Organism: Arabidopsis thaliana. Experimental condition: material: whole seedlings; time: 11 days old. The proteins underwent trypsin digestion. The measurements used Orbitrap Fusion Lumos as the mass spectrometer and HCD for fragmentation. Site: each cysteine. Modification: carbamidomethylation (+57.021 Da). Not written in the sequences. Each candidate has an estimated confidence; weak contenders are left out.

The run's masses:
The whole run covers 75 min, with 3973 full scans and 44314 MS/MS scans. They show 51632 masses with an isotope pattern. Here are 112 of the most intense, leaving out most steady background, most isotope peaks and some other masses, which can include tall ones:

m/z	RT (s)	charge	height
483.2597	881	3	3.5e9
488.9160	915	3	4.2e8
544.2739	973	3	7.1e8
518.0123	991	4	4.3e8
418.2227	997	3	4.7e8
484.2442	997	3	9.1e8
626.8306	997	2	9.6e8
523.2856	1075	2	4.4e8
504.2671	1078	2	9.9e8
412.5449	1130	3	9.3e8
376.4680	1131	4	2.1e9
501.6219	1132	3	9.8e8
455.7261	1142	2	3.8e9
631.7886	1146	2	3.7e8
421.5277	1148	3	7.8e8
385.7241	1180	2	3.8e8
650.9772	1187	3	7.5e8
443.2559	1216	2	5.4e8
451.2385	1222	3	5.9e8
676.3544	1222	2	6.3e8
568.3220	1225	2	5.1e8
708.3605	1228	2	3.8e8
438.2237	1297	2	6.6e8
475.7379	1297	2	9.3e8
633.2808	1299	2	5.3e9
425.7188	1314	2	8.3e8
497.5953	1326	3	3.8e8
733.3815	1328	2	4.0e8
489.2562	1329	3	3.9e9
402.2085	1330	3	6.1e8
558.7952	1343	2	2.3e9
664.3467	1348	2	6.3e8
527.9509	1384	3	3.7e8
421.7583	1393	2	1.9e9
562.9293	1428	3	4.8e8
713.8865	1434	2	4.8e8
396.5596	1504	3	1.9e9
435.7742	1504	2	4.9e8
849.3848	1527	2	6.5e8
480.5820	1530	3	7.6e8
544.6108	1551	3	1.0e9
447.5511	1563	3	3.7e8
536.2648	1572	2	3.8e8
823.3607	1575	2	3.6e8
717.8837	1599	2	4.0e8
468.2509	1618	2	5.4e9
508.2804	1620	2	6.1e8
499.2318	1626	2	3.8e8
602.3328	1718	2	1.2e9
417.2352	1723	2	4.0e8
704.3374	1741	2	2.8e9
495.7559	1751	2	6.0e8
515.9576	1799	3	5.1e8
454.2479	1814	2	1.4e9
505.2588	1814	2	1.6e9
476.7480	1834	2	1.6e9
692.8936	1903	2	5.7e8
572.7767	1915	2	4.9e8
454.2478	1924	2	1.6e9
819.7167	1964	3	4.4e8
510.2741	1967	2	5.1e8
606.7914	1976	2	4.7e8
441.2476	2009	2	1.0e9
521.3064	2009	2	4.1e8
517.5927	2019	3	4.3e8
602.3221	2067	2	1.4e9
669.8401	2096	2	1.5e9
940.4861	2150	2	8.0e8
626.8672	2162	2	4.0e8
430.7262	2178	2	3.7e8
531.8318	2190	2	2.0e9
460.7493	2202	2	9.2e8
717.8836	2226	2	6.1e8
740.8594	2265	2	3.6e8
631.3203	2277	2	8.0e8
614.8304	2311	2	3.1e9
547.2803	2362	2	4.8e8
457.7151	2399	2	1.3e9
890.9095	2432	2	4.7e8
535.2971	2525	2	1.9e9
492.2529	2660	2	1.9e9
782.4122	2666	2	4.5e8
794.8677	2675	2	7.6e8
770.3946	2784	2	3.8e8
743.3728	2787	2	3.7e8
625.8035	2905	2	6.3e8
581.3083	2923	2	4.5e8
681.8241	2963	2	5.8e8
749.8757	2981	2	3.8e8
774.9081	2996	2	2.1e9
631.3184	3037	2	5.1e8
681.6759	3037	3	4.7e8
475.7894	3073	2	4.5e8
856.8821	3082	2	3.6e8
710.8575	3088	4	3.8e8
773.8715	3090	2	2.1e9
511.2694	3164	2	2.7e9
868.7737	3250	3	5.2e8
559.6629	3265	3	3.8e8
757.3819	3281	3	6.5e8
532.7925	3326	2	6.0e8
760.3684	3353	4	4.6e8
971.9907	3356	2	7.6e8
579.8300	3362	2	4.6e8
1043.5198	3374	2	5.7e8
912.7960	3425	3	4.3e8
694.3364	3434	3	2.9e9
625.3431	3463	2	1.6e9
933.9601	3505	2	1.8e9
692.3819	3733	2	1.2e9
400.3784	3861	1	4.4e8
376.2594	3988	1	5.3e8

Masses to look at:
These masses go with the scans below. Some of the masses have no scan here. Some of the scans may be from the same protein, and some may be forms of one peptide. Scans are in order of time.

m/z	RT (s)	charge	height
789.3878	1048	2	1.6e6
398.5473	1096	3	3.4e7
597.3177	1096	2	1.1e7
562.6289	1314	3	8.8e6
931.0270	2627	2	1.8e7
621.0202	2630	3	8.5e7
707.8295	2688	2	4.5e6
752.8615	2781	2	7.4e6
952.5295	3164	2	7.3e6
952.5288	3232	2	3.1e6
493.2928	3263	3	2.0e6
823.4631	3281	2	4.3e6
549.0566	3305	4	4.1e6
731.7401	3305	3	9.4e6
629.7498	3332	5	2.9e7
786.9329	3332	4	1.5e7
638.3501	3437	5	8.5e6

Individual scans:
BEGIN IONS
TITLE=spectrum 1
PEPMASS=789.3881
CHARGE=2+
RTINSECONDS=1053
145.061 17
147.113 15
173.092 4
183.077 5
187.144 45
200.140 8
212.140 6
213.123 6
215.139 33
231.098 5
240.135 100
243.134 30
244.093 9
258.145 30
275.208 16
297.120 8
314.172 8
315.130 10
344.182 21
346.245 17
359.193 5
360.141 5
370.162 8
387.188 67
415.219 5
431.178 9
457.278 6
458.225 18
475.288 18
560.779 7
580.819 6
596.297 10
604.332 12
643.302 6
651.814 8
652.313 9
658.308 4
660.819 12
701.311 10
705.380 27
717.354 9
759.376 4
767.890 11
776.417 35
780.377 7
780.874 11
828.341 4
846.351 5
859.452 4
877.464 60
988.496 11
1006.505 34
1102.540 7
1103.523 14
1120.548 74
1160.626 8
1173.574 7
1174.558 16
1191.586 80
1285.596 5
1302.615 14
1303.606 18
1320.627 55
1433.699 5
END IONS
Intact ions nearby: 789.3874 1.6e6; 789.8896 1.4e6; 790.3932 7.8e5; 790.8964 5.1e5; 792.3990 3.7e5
What it could be:
#1 [Carbamyl]-TIEANETATEEAKK - 90%
Source protein: Protein COLD-REGULATED 15B, chloroplastic (COR15B, Q9SIN5)
Fragment ions: 145.061 -> b(1) | 147.113 -> y(1) | 173.092 -> int. TA | 200.140 -> int. AK | 215.139 -> int. IE-CO | 231.098 -> int. ET | 240.135 -> b(2)-H2O | 243.134 -> int. IE | 244.093 -> int. NE | 258.145 -> b(2) | 275.208 -> y(2) | 297.120 -> int. EAN-H2O | 314.172 -> int. IEA | 315.130 -> int. EAN | 346.245 -> y(3) | 359.193 -> a(3) | 360.141 -> int. TEE | 387.188 -> b(3) | 431.178 -> int. ATEE | 457.278 -> y(4)-H2O | 458.225 -> b(4) | 475.288 -> y(4) | 560.779 -> y(10)++ | 596.297 -> y(11)++ | 604.332 -> y(5) | 651.814 -> y(12)-H2O++ | 652.313 -> y(12)-H2O++ iso1 | 660.819 -> y(12)++ | 701.311 -> b(6) | 705.380 -> y(6) | 717.354 -> y(13)++ | 776.417 -> y(7) | 780.377 -> p-H2O++ | 780.874 -> p-NH3++ | 859.452 -> y(8)-H2O | 877.464 -> y(8) | 988.496 -> y(9)-H2O | 1006.505 -> y(9) | 1102.540 -> y(10)-H2O | 1103.523 -> y(10)-NH3 | 1120.548 -> y(10) | 1173.574 -> y(11)-H2O | 1174.558 -> y(11)-NH3 | 1191.586 -> y(11) | 1302.615 -> y(12)-H2O | 1303.606 -> y(12)-NH3 | 1320.627 -> y(12)

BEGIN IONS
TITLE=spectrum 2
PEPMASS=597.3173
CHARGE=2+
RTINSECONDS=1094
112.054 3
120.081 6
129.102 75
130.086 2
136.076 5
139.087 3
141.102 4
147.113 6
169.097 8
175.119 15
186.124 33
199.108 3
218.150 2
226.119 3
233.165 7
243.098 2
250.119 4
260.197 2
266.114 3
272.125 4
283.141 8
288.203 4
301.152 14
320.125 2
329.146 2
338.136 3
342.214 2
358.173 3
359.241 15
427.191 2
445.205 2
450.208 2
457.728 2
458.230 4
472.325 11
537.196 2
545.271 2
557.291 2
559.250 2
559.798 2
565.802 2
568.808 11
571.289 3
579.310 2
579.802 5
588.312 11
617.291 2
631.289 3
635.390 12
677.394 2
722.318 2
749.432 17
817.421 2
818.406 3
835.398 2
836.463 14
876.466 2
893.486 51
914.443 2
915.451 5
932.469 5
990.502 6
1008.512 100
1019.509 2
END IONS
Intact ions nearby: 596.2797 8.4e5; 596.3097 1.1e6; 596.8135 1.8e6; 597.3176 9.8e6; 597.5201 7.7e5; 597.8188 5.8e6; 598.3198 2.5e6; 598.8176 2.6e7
What it could be:
#1 GKDGSNYIALR - 99%
Source protein: 20 kDa chaperonin, chloroplastic (CPN20, O65282)
Fragment ions: 136.076 -> Y immonium | 169.097 -> b(2)-NH3 | 175.119 -> y(1) | 186.124 -> b(2) | 283.141 -> b(3)-H2O | 288.203 -> y(2) | 301.152 -> b(3) | 342.214 -> y(3)-NH3 | 358.173 -> b(4) | 359.241 -> y(3) | 427.191 -> b(5)-H2O | 445.205 -> b(5) | 472.325 -> y(4) | 559.250 -> b(6) | 559.798 -> y(10)-H2O++ | 568.808 -> y(10)++ | 588.312 -> p-H2O++ | 635.390 -> y(5) | 722.318 -> b(7) | 749.432 -> y(6) | 835.398 -> b(8) | 836.463 -> y(7) | 876.466 -> y(8)-NH3 | 893.486 -> y(8) | 990.502 -> y(9)-H2O | 1008.512 -> y(9) | 1019.509 -> b(10)

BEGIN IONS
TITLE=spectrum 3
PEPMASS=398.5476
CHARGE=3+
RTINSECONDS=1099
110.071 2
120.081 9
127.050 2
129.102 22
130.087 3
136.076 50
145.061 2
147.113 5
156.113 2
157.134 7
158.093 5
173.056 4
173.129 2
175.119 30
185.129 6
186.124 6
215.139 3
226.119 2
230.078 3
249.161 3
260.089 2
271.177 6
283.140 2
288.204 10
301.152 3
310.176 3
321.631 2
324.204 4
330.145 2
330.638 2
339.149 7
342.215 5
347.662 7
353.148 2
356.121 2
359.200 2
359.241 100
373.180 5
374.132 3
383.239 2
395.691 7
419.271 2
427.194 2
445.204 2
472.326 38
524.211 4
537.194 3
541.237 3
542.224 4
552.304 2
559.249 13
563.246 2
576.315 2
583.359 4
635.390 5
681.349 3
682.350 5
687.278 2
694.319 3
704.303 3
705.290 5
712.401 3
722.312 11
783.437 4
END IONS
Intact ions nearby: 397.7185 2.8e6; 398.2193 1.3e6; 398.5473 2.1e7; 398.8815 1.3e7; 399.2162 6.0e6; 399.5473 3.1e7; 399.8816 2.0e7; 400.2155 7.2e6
The same neutral mass as scan 2, in a different charge state and at about the same time. The peaks in common include scan 2's b(5), b(6), b(7), y(1), y(2), y(3), y(4) and y(5).
What it could be:
#1 GKDGSNYIALR - 99%
Source protein: 20 kDa chaperonin, chloroplastic (CPN20, O65282)
Fragment ions: 127.050 -> int. GS-H2O | 136.076 -> Y immonium | 145.061 -> int. GS | 157.134 -> int. IA-CO | 158.093 -> y(1)-NH3 | 173.056 -> int. DG | 175.119 -> y(1) | 185.129 -> int. IA | 186.124 -> b(2) | 260.089 -> int. DGS | 271.177 -> y(2)-NH3 | 283.140 -> b(3)-H2O | 288.204 -> y(2) | 301.152 -> b(3) | 342.215 -> y(3)-NH3 | 353.148 -> b(7)-NH3++ | 359.241 -> y(3) | 374.132 -> int. DGSN | 427.194 -> b(5)-H2O | 445.204 -> b(5) | 472.326 -> y(4) | 541.237 -> b(6)-H2O | 542.224 -> b(6)-NH3 | 559.249 -> b(6) | 635.390 -> y(5) | 694.319 -> a(7) | 704.303 -> b(7)-H2O | 705.290 -> b(7)-NH3 | 722.312 -> b(7)
Another precursor seems to contribute: LGDGAAESLHVK, charge 3, m/z 399.55; its peaks: 147.113 -> y(1) | 383.239 -> y(3) | 583.359 -> y(5) | 712.401 -> y(6) | 783.437 -> y(7)

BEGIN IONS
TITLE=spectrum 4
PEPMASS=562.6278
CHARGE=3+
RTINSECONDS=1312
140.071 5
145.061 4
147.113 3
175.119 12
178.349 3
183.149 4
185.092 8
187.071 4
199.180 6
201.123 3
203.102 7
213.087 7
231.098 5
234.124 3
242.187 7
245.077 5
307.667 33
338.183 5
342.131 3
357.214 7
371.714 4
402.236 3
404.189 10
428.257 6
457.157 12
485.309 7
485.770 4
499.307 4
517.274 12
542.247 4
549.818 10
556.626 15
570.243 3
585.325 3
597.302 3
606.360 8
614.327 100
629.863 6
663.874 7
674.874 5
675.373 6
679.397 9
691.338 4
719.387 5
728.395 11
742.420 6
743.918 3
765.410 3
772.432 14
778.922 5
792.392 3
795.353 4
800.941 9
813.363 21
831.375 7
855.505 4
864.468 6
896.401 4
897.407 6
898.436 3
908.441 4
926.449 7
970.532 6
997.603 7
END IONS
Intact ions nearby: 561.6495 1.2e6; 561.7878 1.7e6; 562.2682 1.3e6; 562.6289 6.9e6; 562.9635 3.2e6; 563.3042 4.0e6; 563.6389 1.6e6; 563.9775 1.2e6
What it could be:
#1 ETEDIKDLKPLNDR - 99%
Source protein: 20 kDa chaperonin, chloroplastic (CPN20, O65282)
Fragment ions: 175.119 -> y(1) | 203.102 -> a(2) | 213.087 -> b(2)-H2O | 231.098 -> b(2) | 242.187 -> int. IK | 245.077 -> int. ED | 307.667 -> y(5)++ | 342.131 -> b(3)-H2O | 357.214 -> int. DIK | 371.714 -> y(6)++ | 404.189 -> y(3) | 428.257 -> y(7)++ | 457.157 -> b(4)-H2O | 485.309 -> int. KDLK | 485.770 -> y(8)++ | 517.274 -> y(4) | 549.818 -> y(9)++ | 556.626 -> p-H2O+++ | 570.243 -> b(5)-H2O | 597.302 -> y(5)-NH3 | 606.360 -> y(10)++ | 614.327 -> y(5) | 663.874 -> y(11)++ | 719.387 -> y(12)-H2O++ | 728.395 -> y(12)++ | 742.420 -> y(6) | 778.922 -> y(13)++ | 813.363 -> b(7)-H2O | 831.375 -> b(7) | 855.505 -> y(7) | 926.449 -> b(8)-H2O | 970.532 -> y(8)

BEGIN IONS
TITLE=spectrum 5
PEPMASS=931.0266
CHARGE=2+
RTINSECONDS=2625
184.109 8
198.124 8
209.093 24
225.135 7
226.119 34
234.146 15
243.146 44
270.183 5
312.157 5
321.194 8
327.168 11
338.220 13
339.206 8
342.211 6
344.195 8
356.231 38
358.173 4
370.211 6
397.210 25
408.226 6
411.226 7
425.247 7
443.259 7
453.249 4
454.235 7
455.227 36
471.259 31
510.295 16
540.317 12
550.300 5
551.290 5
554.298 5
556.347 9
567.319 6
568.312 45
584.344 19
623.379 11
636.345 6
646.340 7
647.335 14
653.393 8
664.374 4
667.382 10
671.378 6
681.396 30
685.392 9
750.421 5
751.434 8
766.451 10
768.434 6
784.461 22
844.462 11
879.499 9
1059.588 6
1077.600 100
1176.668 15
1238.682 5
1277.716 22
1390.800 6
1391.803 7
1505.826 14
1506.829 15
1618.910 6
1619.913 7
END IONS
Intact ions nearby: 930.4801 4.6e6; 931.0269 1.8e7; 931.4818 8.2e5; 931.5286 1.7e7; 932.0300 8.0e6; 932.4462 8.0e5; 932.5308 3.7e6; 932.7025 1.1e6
What it could be:
#1 NKIDITVPTGAQIIYSK - 99%
Source protein: 20 kDa chaperonin, chloroplastic (CPN20, O65282)
Fragment ions: 225.135 -> b(2)-H2O | 226.119 -> b(2)-NH3 | 234.146 -> y(2) | 243.146 -> b(2) | 327.168 -> int. PTGA | 338.220 -> b(3)-H2O | 339.206 -> b(3)-NH3 | 356.231 -> b(3) | 358.173 -> int. TGAQ | 370.211 -> int. GAQI | 397.210 -> y(3) | 453.249 -> b(4)-H2O | 454.235 -> b(4)-NH3 | 455.227 -> int. PTGAQ | 471.259 -> b(4) | 510.295 -> y(4) | 556.347 -> a(5) | 567.319 -> b(5)-NH3 | 568.312 -> int. PTGAQI | 584.344 -> b(5) | 623.379 -> y(5) | 667.382 -> b(6)-H2O | 685.392 -> b(6) | 751.434 -> y(6) | 766.451 -> b(7)-H2O | 784.461 -> b(7) | 879.499 -> y(8) | 1059.588 -> y(10)-H2O | 1077.600 -> y(10) | 1176.668 -> y(11) | 1238.682 -> b(12) | 1277.716 -> y(12) | 1390.800 -> y(13) | 1391.803 -> y(13) iso1 | 1505.826 -> y(14) | 1506.829 -> y(14) iso1 | 1618.910 -> y(15) | 1619.913 -> y(15) iso1

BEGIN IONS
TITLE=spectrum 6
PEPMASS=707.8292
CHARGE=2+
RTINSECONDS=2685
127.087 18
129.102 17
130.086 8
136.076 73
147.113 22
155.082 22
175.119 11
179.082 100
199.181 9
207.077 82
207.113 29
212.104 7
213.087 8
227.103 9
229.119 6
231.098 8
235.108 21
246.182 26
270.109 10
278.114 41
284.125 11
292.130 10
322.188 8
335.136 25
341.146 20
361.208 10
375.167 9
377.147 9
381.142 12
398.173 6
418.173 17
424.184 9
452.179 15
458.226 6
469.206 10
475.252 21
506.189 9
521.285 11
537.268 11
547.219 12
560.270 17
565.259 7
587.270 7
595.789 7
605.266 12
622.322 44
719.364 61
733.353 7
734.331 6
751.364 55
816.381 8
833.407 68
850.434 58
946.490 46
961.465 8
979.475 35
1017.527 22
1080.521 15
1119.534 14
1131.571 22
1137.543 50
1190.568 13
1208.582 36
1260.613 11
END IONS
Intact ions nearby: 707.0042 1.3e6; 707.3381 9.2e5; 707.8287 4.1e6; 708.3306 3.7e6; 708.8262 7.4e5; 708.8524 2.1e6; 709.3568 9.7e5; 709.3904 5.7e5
What it could be:
#1 [Carbamyl]-YAGTEVEFNDVK - 85%
Source protein: 20 kDa chaperonin, chloroplastic (CPN20, O65282)
Fragment ions: 129.102 -> y(1)-H2O | 130.086 -> y(1)-NH3 | 136.076 -> Y immonium | 147.113 -> y(1) | 179.082 -> a(1) | 207.077 -> b(1) | 213.087 -> int. TE-H2O | 229.119 -> int. EV | 231.098 -> int. TE | 246.182 -> y(2) | 278.114 -> b(2) | 335.136 -> b(3) | 361.208 -> y(3) | 377.147 -> int. FND | 418.173 -> b(4)-H2O | 458.226 -> y(4)-NH3 | 475.252 -> y(4) | 506.189 -> int. EFND | 547.219 -> b(5)-H2O | 560.270 -> y(10)-H2O++ | 595.789 -> y(11)-H2O++ | 622.322 -> y(5) | 733.353 -> y(6)-H2O | 734.331 -> y(6)-NH3 | 751.364 -> y(6) | 833.407 -> y(7)-NH3 | 850.434 -> y(7) | 961.465 -> y(8)-H2O | 979.475 -> y(8) | 1080.521 -> y(9) | 1119.534 -> y(10)-H2O | 1137.543 -> y(10) | 1190.568 -> y(11)-H2O | 1208.582 -> y(11)

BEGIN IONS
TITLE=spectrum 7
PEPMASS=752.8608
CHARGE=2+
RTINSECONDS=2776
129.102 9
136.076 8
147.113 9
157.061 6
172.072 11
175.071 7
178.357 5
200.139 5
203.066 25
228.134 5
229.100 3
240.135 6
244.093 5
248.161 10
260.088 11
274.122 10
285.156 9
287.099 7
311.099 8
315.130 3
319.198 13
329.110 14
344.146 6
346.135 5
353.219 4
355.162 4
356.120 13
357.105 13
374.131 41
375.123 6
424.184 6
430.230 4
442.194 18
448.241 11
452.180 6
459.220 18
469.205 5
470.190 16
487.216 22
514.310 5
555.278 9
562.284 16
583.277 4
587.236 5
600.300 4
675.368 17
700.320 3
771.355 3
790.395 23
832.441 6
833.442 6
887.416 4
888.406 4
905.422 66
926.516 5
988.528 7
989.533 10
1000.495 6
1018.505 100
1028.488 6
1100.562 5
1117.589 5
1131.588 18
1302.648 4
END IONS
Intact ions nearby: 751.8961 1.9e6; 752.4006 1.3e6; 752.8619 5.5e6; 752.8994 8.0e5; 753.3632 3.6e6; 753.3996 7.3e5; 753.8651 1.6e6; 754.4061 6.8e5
What it could be:
#1 SDGNILDDLNEATK - 99%
Source protein: Protein COLD-REGULATED 15B, chloroplastic (COR15B, Q9SIN5)
Fragment ions: 129.102 -> y(1)-H2O | 147.113 -> y(1) | 172.072 -> int. GN | 175.071 -> a(2) | 200.139 -> int. NI-CO | 203.066 -> b(2) | 228.134 -> int. NI | 244.093 -> int. NE | 248.161 -> y(2) | 260.088 -> b(3) | 285.156 -> int. GNI | 287.099 -> int. DGN | 315.130 -> int. NEA | 319.198 -> y(3) | 344.146 -> int. LDD | 346.135 -> a(4) | 356.120 -> b(4)-H2O | 357.105 -> b(4)-NH3 | 374.131 -> b(4) | 430.230 -> y(4)-H2O | 448.241 -> y(4) | 459.220 -> a(5) | 469.205 -> b(5)-H2O | 470.190 -> b(5)-NH3 | 487.216 -> b(5) | 562.284 -> y(5) | 583.277 -> b(6)-NH3 | 600.300 -> b(6) | 675.368 -> y(6) | 790.395 -> y(7) | 887.416 -> y(8)-H2O | 905.422 -> y(8) | 1000.495 -> y(9)-H2O | 1018.505 -> y(9) | 1131.588 -> y(10) | 1302.648 -> y(12)

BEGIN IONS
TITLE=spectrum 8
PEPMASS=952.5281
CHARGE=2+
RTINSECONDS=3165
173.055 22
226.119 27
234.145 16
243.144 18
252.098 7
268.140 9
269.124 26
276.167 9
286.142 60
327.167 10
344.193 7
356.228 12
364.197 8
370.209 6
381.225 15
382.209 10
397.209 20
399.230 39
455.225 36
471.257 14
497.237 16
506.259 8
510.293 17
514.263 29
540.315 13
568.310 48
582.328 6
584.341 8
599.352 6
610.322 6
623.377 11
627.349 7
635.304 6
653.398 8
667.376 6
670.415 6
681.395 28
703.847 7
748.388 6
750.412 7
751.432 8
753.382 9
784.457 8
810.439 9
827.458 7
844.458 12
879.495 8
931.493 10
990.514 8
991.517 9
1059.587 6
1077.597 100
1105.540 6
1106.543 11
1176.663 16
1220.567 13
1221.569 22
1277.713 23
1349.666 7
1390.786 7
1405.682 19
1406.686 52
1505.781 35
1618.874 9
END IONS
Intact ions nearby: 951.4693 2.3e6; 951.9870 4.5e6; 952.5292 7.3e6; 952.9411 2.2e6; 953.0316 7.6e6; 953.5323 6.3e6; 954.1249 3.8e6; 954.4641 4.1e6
Against scan 5, the neutral mass is about 43.00 Da heavier. The peaks in common include that scan's y(4), y(5), y(6), y(8), y(10), y(11), y(12) and y(13). Moved by the same mass: scan 5's b(3) to 399.230, b(4) to 514.263, b(5) to 627.349, b(7) to 827.458.
What it could be:
#1 NK[Carbamyl]IDITVPTGAQIIYSK - 65%
#2 [Carbamyl]-NKIDITVPTGAQIIYSK - 15%
Same sequence; the site is what is uncertain.
Source protein: 20 kDa chaperonin, chloroplastic (CPN20, O65282)
Fragment ions (best match): 234.145 -> y(2) | 268.140 -> b(2)-H2O | 269.124 -> b(2)-NH3 | 327.167 -> int. PTGA | 370.209 -> int. GAQI | 381.225 -> b(3)-H2O | 382.209 -> b(3)-NH3 | 397.209 -> y(3) | 399.230 -> b(3) | 455.225 -> int. PTGAQ | 497.237 -> b(4)-NH3 | 510.293 -> y(4) | 514.263 -> b(4) | 568.310 -> b(11)-H2O++ | 599.352 -> a(5) | 610.322 -> b(5)-NH3 | 623.377 -> y(5) | 627.349 -> b(5) | 751.432 -> y(6) | 810.439 -> b(7)-NH3 | 827.458 -> b(7) | 879.495 -> y(8) | 1059.587 -> y(10)-H2O | 1077.597 -> y(10) | 1176.663 -> y(11) | 1277.713 -> y(12) | 1390.786 -> y(13)

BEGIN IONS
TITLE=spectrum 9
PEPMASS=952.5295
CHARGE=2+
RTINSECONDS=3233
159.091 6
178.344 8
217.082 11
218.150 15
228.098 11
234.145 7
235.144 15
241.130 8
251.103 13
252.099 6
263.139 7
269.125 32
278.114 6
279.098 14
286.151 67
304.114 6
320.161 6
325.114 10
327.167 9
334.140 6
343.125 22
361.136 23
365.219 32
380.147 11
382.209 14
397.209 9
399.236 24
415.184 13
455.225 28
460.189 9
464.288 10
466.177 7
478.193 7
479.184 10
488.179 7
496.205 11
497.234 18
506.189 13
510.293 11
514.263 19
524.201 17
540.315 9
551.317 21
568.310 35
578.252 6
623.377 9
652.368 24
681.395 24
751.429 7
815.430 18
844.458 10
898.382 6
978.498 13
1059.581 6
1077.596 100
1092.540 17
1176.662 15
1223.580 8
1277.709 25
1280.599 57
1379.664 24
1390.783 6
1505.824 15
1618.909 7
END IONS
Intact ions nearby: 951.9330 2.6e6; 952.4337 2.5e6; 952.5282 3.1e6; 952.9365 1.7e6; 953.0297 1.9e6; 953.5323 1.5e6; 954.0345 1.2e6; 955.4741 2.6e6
Compared with scan 5, the neutral mass is about 43.01 Da heavier. Recurring here: that scan's y(5), y(6), y(10), y(11), y(12), y(13), y(14) and y(15). Shifted by that mass: that scan's b(2) to 286.151, b(3) to 399.236, b(4) to 514.263.
What it could be:
#1 NK[Carbamyl]IDITVPTGAQIIYSK - 80%
#2 [Carbamyl]-NKIDITVPTGAQIIYSK - 10%
Same sequence; the site is what is uncertain.
Source protein: 20 kDa chaperonin, chloroplastic (CPN20, O65282)
Fragment ions (best match): 234.145 -> y(2) | 251.103 -> int. YS | 269.125 -> b(2)-NH3 | 286.151 -> b(2) | 327.167 -> int. PTGA | 382.209 -> b(3)-NH3 | 397.209 -> y(3) | 399.236 -> b(3) | 455.225 -> int. PTGAQ | 497.234 -> b(4)-NH3 | 510.293 -> y(4) | 514.263 -> b(4) | 568.310 -> b(11)-H2O++ | 623.377 -> y(5) | 751.429 -> y(6) | 1059.581 -> y(10)-H2O | 1077.596 -> y(10) | 1176.662 -> y(11) | 1277.709 -> y(12) | 1390.783 -> y(13) | 1505.824 -> y(14) | 1618.909 -> y(15)

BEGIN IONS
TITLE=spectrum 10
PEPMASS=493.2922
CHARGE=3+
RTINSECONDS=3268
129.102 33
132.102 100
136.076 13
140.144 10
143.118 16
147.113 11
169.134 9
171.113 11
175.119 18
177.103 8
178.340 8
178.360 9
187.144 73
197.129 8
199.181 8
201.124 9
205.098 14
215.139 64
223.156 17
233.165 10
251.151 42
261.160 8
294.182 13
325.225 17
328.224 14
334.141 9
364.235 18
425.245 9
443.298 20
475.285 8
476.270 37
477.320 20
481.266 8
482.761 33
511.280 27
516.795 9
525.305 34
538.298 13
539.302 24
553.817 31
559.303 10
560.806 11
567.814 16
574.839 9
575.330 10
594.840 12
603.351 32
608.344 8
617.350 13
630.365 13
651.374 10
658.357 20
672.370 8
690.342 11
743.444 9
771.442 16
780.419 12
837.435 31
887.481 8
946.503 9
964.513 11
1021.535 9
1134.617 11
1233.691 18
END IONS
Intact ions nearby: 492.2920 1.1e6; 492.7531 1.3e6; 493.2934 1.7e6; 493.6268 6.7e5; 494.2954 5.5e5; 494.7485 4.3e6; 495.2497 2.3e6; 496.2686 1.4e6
What it could be:
#1 HLILKEDDIVGIL - 95%
Source protein: 20 kDa chaperonin, chloroplastic (CPN20, O65282)
Fragment ions: 132.102 -> y(1) | 223.156 -> a(2) | 251.151 -> b(2) | 364.235 -> b(3) | 425.245 -> b(7)++ | 477.320 -> b(4) | 482.761 -> b(8)++ | 539.302 -> b(9)++ | 608.344 -> b(11)-H2O++ | 617.350 -> b(11)++ | 946.503 -> b(8)-H2O | 964.513 -> b(8) | 1233.691 -> b(11)

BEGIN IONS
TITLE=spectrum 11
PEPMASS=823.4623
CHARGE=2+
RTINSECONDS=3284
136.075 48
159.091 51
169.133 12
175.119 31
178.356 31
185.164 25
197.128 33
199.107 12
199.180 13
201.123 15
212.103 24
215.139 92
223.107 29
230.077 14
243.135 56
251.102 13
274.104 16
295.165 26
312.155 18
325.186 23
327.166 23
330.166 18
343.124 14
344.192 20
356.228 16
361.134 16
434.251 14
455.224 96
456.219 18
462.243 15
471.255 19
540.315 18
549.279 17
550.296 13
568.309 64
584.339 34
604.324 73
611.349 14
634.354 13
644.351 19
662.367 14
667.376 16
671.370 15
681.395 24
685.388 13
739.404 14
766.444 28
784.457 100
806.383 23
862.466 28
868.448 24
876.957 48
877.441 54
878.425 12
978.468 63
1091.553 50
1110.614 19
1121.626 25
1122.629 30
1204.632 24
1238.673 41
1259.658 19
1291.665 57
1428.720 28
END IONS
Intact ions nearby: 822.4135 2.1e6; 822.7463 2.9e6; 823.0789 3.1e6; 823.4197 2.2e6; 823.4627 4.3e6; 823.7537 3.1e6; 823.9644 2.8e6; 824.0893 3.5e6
Against scan 5, the neutral mass is about 215.13 Da lighter. The peaks in common include scan 5's b(3), b(4), b(5), b(6), b(7) and b(12). Shifted by that mass: scan 5's y(4) to 295.165 (y(2) here), y(10) to 862.466 (y(8) here).
What it could be:
#1 NKIDITVPTGAQIIY - 99%
Source protein: 20 kDa chaperonin, chloroplastic (CPN20, O65282)
Fragment ions: 136.075 -> Y immonium | 295.165 -> y(2) | 312.155 -> int. DIT-H2O | 327.166 -> int. PTGA | 330.166 -> int. DIT | 356.228 -> b(3) | 455.224 -> int. PTGAQ | 471.255 -> b(4) | 568.309 -> int. PTGAQI | 584.339 -> b(5) | 667.376 -> b(6)-H2O | 685.388 -> b(6) | 766.444 -> y(14)++ | 784.457 -> b(7) | 862.466 -> y(8) | 1110.614 -> b(11) | 1238.673 -> b(12)

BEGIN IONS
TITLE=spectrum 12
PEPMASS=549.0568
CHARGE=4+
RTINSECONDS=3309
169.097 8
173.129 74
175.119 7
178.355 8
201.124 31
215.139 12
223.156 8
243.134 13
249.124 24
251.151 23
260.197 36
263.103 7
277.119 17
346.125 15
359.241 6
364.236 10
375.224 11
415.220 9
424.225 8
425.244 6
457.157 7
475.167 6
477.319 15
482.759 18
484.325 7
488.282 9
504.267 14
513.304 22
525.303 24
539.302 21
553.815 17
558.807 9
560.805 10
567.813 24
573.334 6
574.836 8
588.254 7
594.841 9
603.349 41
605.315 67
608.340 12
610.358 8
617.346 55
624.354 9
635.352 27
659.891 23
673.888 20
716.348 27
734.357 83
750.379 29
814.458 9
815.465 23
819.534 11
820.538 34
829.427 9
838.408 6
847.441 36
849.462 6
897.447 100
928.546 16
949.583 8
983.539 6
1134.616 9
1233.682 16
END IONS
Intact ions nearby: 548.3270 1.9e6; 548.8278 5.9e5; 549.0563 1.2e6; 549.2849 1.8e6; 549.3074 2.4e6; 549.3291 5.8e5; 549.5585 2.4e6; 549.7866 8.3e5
Compared with scan 10, the neutral mass is about 715.34 Da heavier. Shared peaks include scan 10's b(2), b(3), b(4), b(7)++, b(8)++, b(9)++, b(11) and b(11)++. Moved by the same mass: scan 10's y(1) to 847.441 (y(7) here).
What it could be:
#1 HLILKEDDIVGILETEDIK - 95%
Source protein: 20 kDa chaperonin, chloroplastic (CPN20, O65282)
Fragment ions: 215.139 -> int. LE-CO | 223.156 -> a(2) | 243.134 -> int. LE | 251.151 -> b(2) | 260.197 -> y(2) | 346.125 -> int. TED | 364.236 -> b(3) | 375.224 -> y(3) | 415.220 -> y(7)-H2O++ | 424.225 -> y(7)++ | 425.244 -> b(7)++ | 475.167 -> int. ETED | 477.319 -> b(4) | 482.759 -> b(8)++ | 504.267 -> y(4) | 539.302 -> b(9)++ | 558.807 -> y(10)++ | 605.315 -> y(5) | 608.340 -> b(11)-H2O++ | 617.346 -> b(11)++ | 673.888 -> b(12)++ | 716.348 -> y(6)-H2O | 734.357 -> y(6) | 829.427 -> y(7)-H2O | 847.441 -> y(7) | 1233.682 -> b(11)
Another precursor seems to contribute: SIFDFEAIR, charge 2, m/z 549.29; its peaks: 175.119 -> y(1) | 201.124 -> b(2) | 359.241 -> y(3) | 488.282 -> y(4) | 635.352 -> y(5) | 750.379 -> y(6) | 897.447 -> y(7)

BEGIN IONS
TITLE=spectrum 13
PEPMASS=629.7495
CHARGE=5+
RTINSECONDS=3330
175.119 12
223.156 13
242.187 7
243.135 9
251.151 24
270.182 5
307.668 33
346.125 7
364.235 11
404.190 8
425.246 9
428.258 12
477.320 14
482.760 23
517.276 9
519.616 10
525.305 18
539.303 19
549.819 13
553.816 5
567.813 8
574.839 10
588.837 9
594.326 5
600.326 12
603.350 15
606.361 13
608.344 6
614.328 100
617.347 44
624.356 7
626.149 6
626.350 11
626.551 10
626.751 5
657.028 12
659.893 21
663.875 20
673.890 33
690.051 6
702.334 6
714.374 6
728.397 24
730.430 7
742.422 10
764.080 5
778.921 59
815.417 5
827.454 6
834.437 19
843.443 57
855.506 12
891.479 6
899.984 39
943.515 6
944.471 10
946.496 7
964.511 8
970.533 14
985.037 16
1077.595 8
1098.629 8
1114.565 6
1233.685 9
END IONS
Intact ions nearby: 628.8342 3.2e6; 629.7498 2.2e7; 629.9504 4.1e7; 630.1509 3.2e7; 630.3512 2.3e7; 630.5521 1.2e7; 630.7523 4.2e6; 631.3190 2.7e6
Relative to scan 12, the neutral mass is about 951.51 Da heavier. The peaks in common include scan 12's b(3), b(4), b(7)++, b(8)++, b(9)++, b(11), b(11)++ and b(12)++. Shifted by that mass, divided by the ion's charge: scan 12's y(7)++ to 899.984 (y(15)++ here).
What it could be:
#1 HLILKEDDIVGILETEDIKDLKPLNDR - 99%
Source protein: 20 kDa chaperonin, chloroplastic (CPN20, O65282)
Fragment ions: 175.119 -> y(1) | 223.156 -> a(2) | 242.187 -> int. LK | 243.135 -> int. LE | 251.151 -> b(2) | 270.182 -> int. IVG | 307.668 -> y(5)++ | 346.125 -> int. TED | 364.235 -> b(3) | 404.190 -> y(3) | 425.246 -> b(7)++ | 428.258 -> y(7)++ | 477.320 -> b(4) | 482.760 -> b(8)++ | 517.276 -> y(4) | 519.616 -> y(13)+++ | 539.303 -> b(9)++ | 549.819 -> y(9)++ | 588.837 -> b(10)++ | 600.326 -> y(15)+++ | 606.361 -> y(10)++ | 608.344 -> b(11)-H2O++ | 614.328 -> y(5) | 617.347 -> b(11)++ | 626.149 -> p-H2O^5 | 626.350 -> p-NH3^5 | 626.551 -> p-NH3^5 iso1 | 626.751 -> p-NH3^5 iso2 | 657.028 -> y(17)+++ | 663.875 -> y(11)++ | 673.890 -> b(12)++ | 690.051 -> y(18)+++ | 728.397 -> y(12)++ | 730.430 -> b(13)++ | 742.422 -> y(6) | 764.080 -> b(20)+++ | 778.921 -> y(13)++ | 834.437 -> y(14)-H2O++ | 843.443 -> y(14)++ | 855.506 -> y(7) | 899.984 -> y(15)++ | 946.496 -> b(8)-H2O | 964.511 -> b(8) | 970.533 -> y(8) | 985.037 -> y(17)++ | 1077.595 -> b(9) | 1098.629 -> y(9) | 1233.685 -> b(11)

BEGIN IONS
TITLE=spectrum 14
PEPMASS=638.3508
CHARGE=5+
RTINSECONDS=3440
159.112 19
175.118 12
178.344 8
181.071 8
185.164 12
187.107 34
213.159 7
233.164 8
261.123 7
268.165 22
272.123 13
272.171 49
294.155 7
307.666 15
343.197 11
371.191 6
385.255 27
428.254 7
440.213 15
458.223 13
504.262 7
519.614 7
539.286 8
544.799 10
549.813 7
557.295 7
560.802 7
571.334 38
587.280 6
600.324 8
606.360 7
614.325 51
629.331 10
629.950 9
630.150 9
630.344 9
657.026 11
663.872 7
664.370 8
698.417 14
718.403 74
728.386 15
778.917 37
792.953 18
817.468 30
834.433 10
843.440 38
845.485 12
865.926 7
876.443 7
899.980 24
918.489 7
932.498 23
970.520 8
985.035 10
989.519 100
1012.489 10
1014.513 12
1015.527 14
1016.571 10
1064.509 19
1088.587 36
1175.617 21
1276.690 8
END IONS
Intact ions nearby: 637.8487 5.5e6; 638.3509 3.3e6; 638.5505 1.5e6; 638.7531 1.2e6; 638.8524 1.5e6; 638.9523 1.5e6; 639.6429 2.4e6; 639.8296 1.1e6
Against scan 13, this peptide measures about 43.01 Da heavier. The peaks in common include that scan's y(12)++, y(13)++, y(13)+++, y(14)++, y(15)++, y(15)+++, y(17)++ and y(17)+++. Moved by the same mass, divided by the ion's charge: that scan's b(2) to 294.155, b(8)++ to 504.262, b(9)++ to 560.802, b(11) to 1276.690.
What it could be:
#1 [Carbamyl]-HLILKEDDIVGILETEDIKDLKPLNDR - 85%
Source protein: 20 kDa chaperonin, chloroplastic (CPN20, O65282)
Fragment ions: 175.118 -> y(1) | 181.071 -> b(1) | 294.155 -> b(2) | 307.666 -> y(5)++ | 428.254 -> y(7)++ | 440.213 -> int. PLND | 504.262 -> b(8)++ | 519.614 -> y(13)+++ | 549.813 -> y(9)++ | 560.802 -> b(9)++ | 600.324 -> y(15)+++ | 606.360 -> y(10)++ | 614.325 -> y(5) | 630.344 -> b(11)-NH3++ | 657.026 -> y(17)+++ | 663.872 -> y(11)++ | 664.370 -> y(11)++ iso1 | 728.386 -> y(12)++ | 778.917 -> y(13)++ | 834.433 -> y(14)-H2O++ | 843.440 -> y(14)++ | 899.980 -> y(15)++ | 970.520 -> y(8) | 985.035 -> y(17)++ | 989.519 -> b(8)-H2O | 1276.690 -> b(11)

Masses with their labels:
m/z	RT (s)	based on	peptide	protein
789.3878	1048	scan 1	[Carbamyl]-TIEANETATEEAKK	COR15B
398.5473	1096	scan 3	GKDGSNYIALR	CPN20
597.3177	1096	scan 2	GKDGSNYIALR	CPN20
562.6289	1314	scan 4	ETEDIKDLKPLNDR	CPN20
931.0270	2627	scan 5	NKIDITVPTGAQIIYSK	CPN20
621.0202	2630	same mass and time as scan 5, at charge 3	NKIDITVPTGAQIIYSK	CPN20
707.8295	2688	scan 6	[Carbamyl]-YAGTEVEFNDVK	CPN20
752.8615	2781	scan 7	SDGNILDDLNEATK	COR15B
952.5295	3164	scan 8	NK[Carbamyl]IDITVPTGAQIIYSK (site uncertain)	CPN20
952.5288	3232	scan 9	NK[Carbamyl]IDITVPTGAQIIYSK (site uncertain)	CPN20
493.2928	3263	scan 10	HLILKEDDIVGIL	CPN20
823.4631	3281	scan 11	NKIDITVPTGAQIIY	CPN20
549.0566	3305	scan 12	HLILKEDDIVGILETEDIK	CPN20
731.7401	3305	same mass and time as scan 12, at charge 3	HLILKEDDIVGILETEDIK	CPN20
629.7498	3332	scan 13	HLILKEDDIVGILETEDIKDLKPLNDR	CPN20
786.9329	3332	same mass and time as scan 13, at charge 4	HLILKEDDIVGILETEDIKDLKPLNDR	CPN20
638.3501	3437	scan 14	[Carbamyl]-HLILKEDDIVGILETEDIKDLKPLNDR	CPN20

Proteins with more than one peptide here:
- Scans 1 and 7: 2 peptides of Protein COLD-REGULATED 15B, chloroplastic (COR15B, Q9SIN5). These scans cover residues 54-67 and 95-108 of its 141 residues.
- Scans 2, 3, 4, 5, 6, 8, 9, 10, 11, 12, 13 and 14: 8 peptides of 20 kDa chaperonin, chloroplastic (CPN20, O65282). These scans cover residues 111-166 and 234-244 of its 253 residues.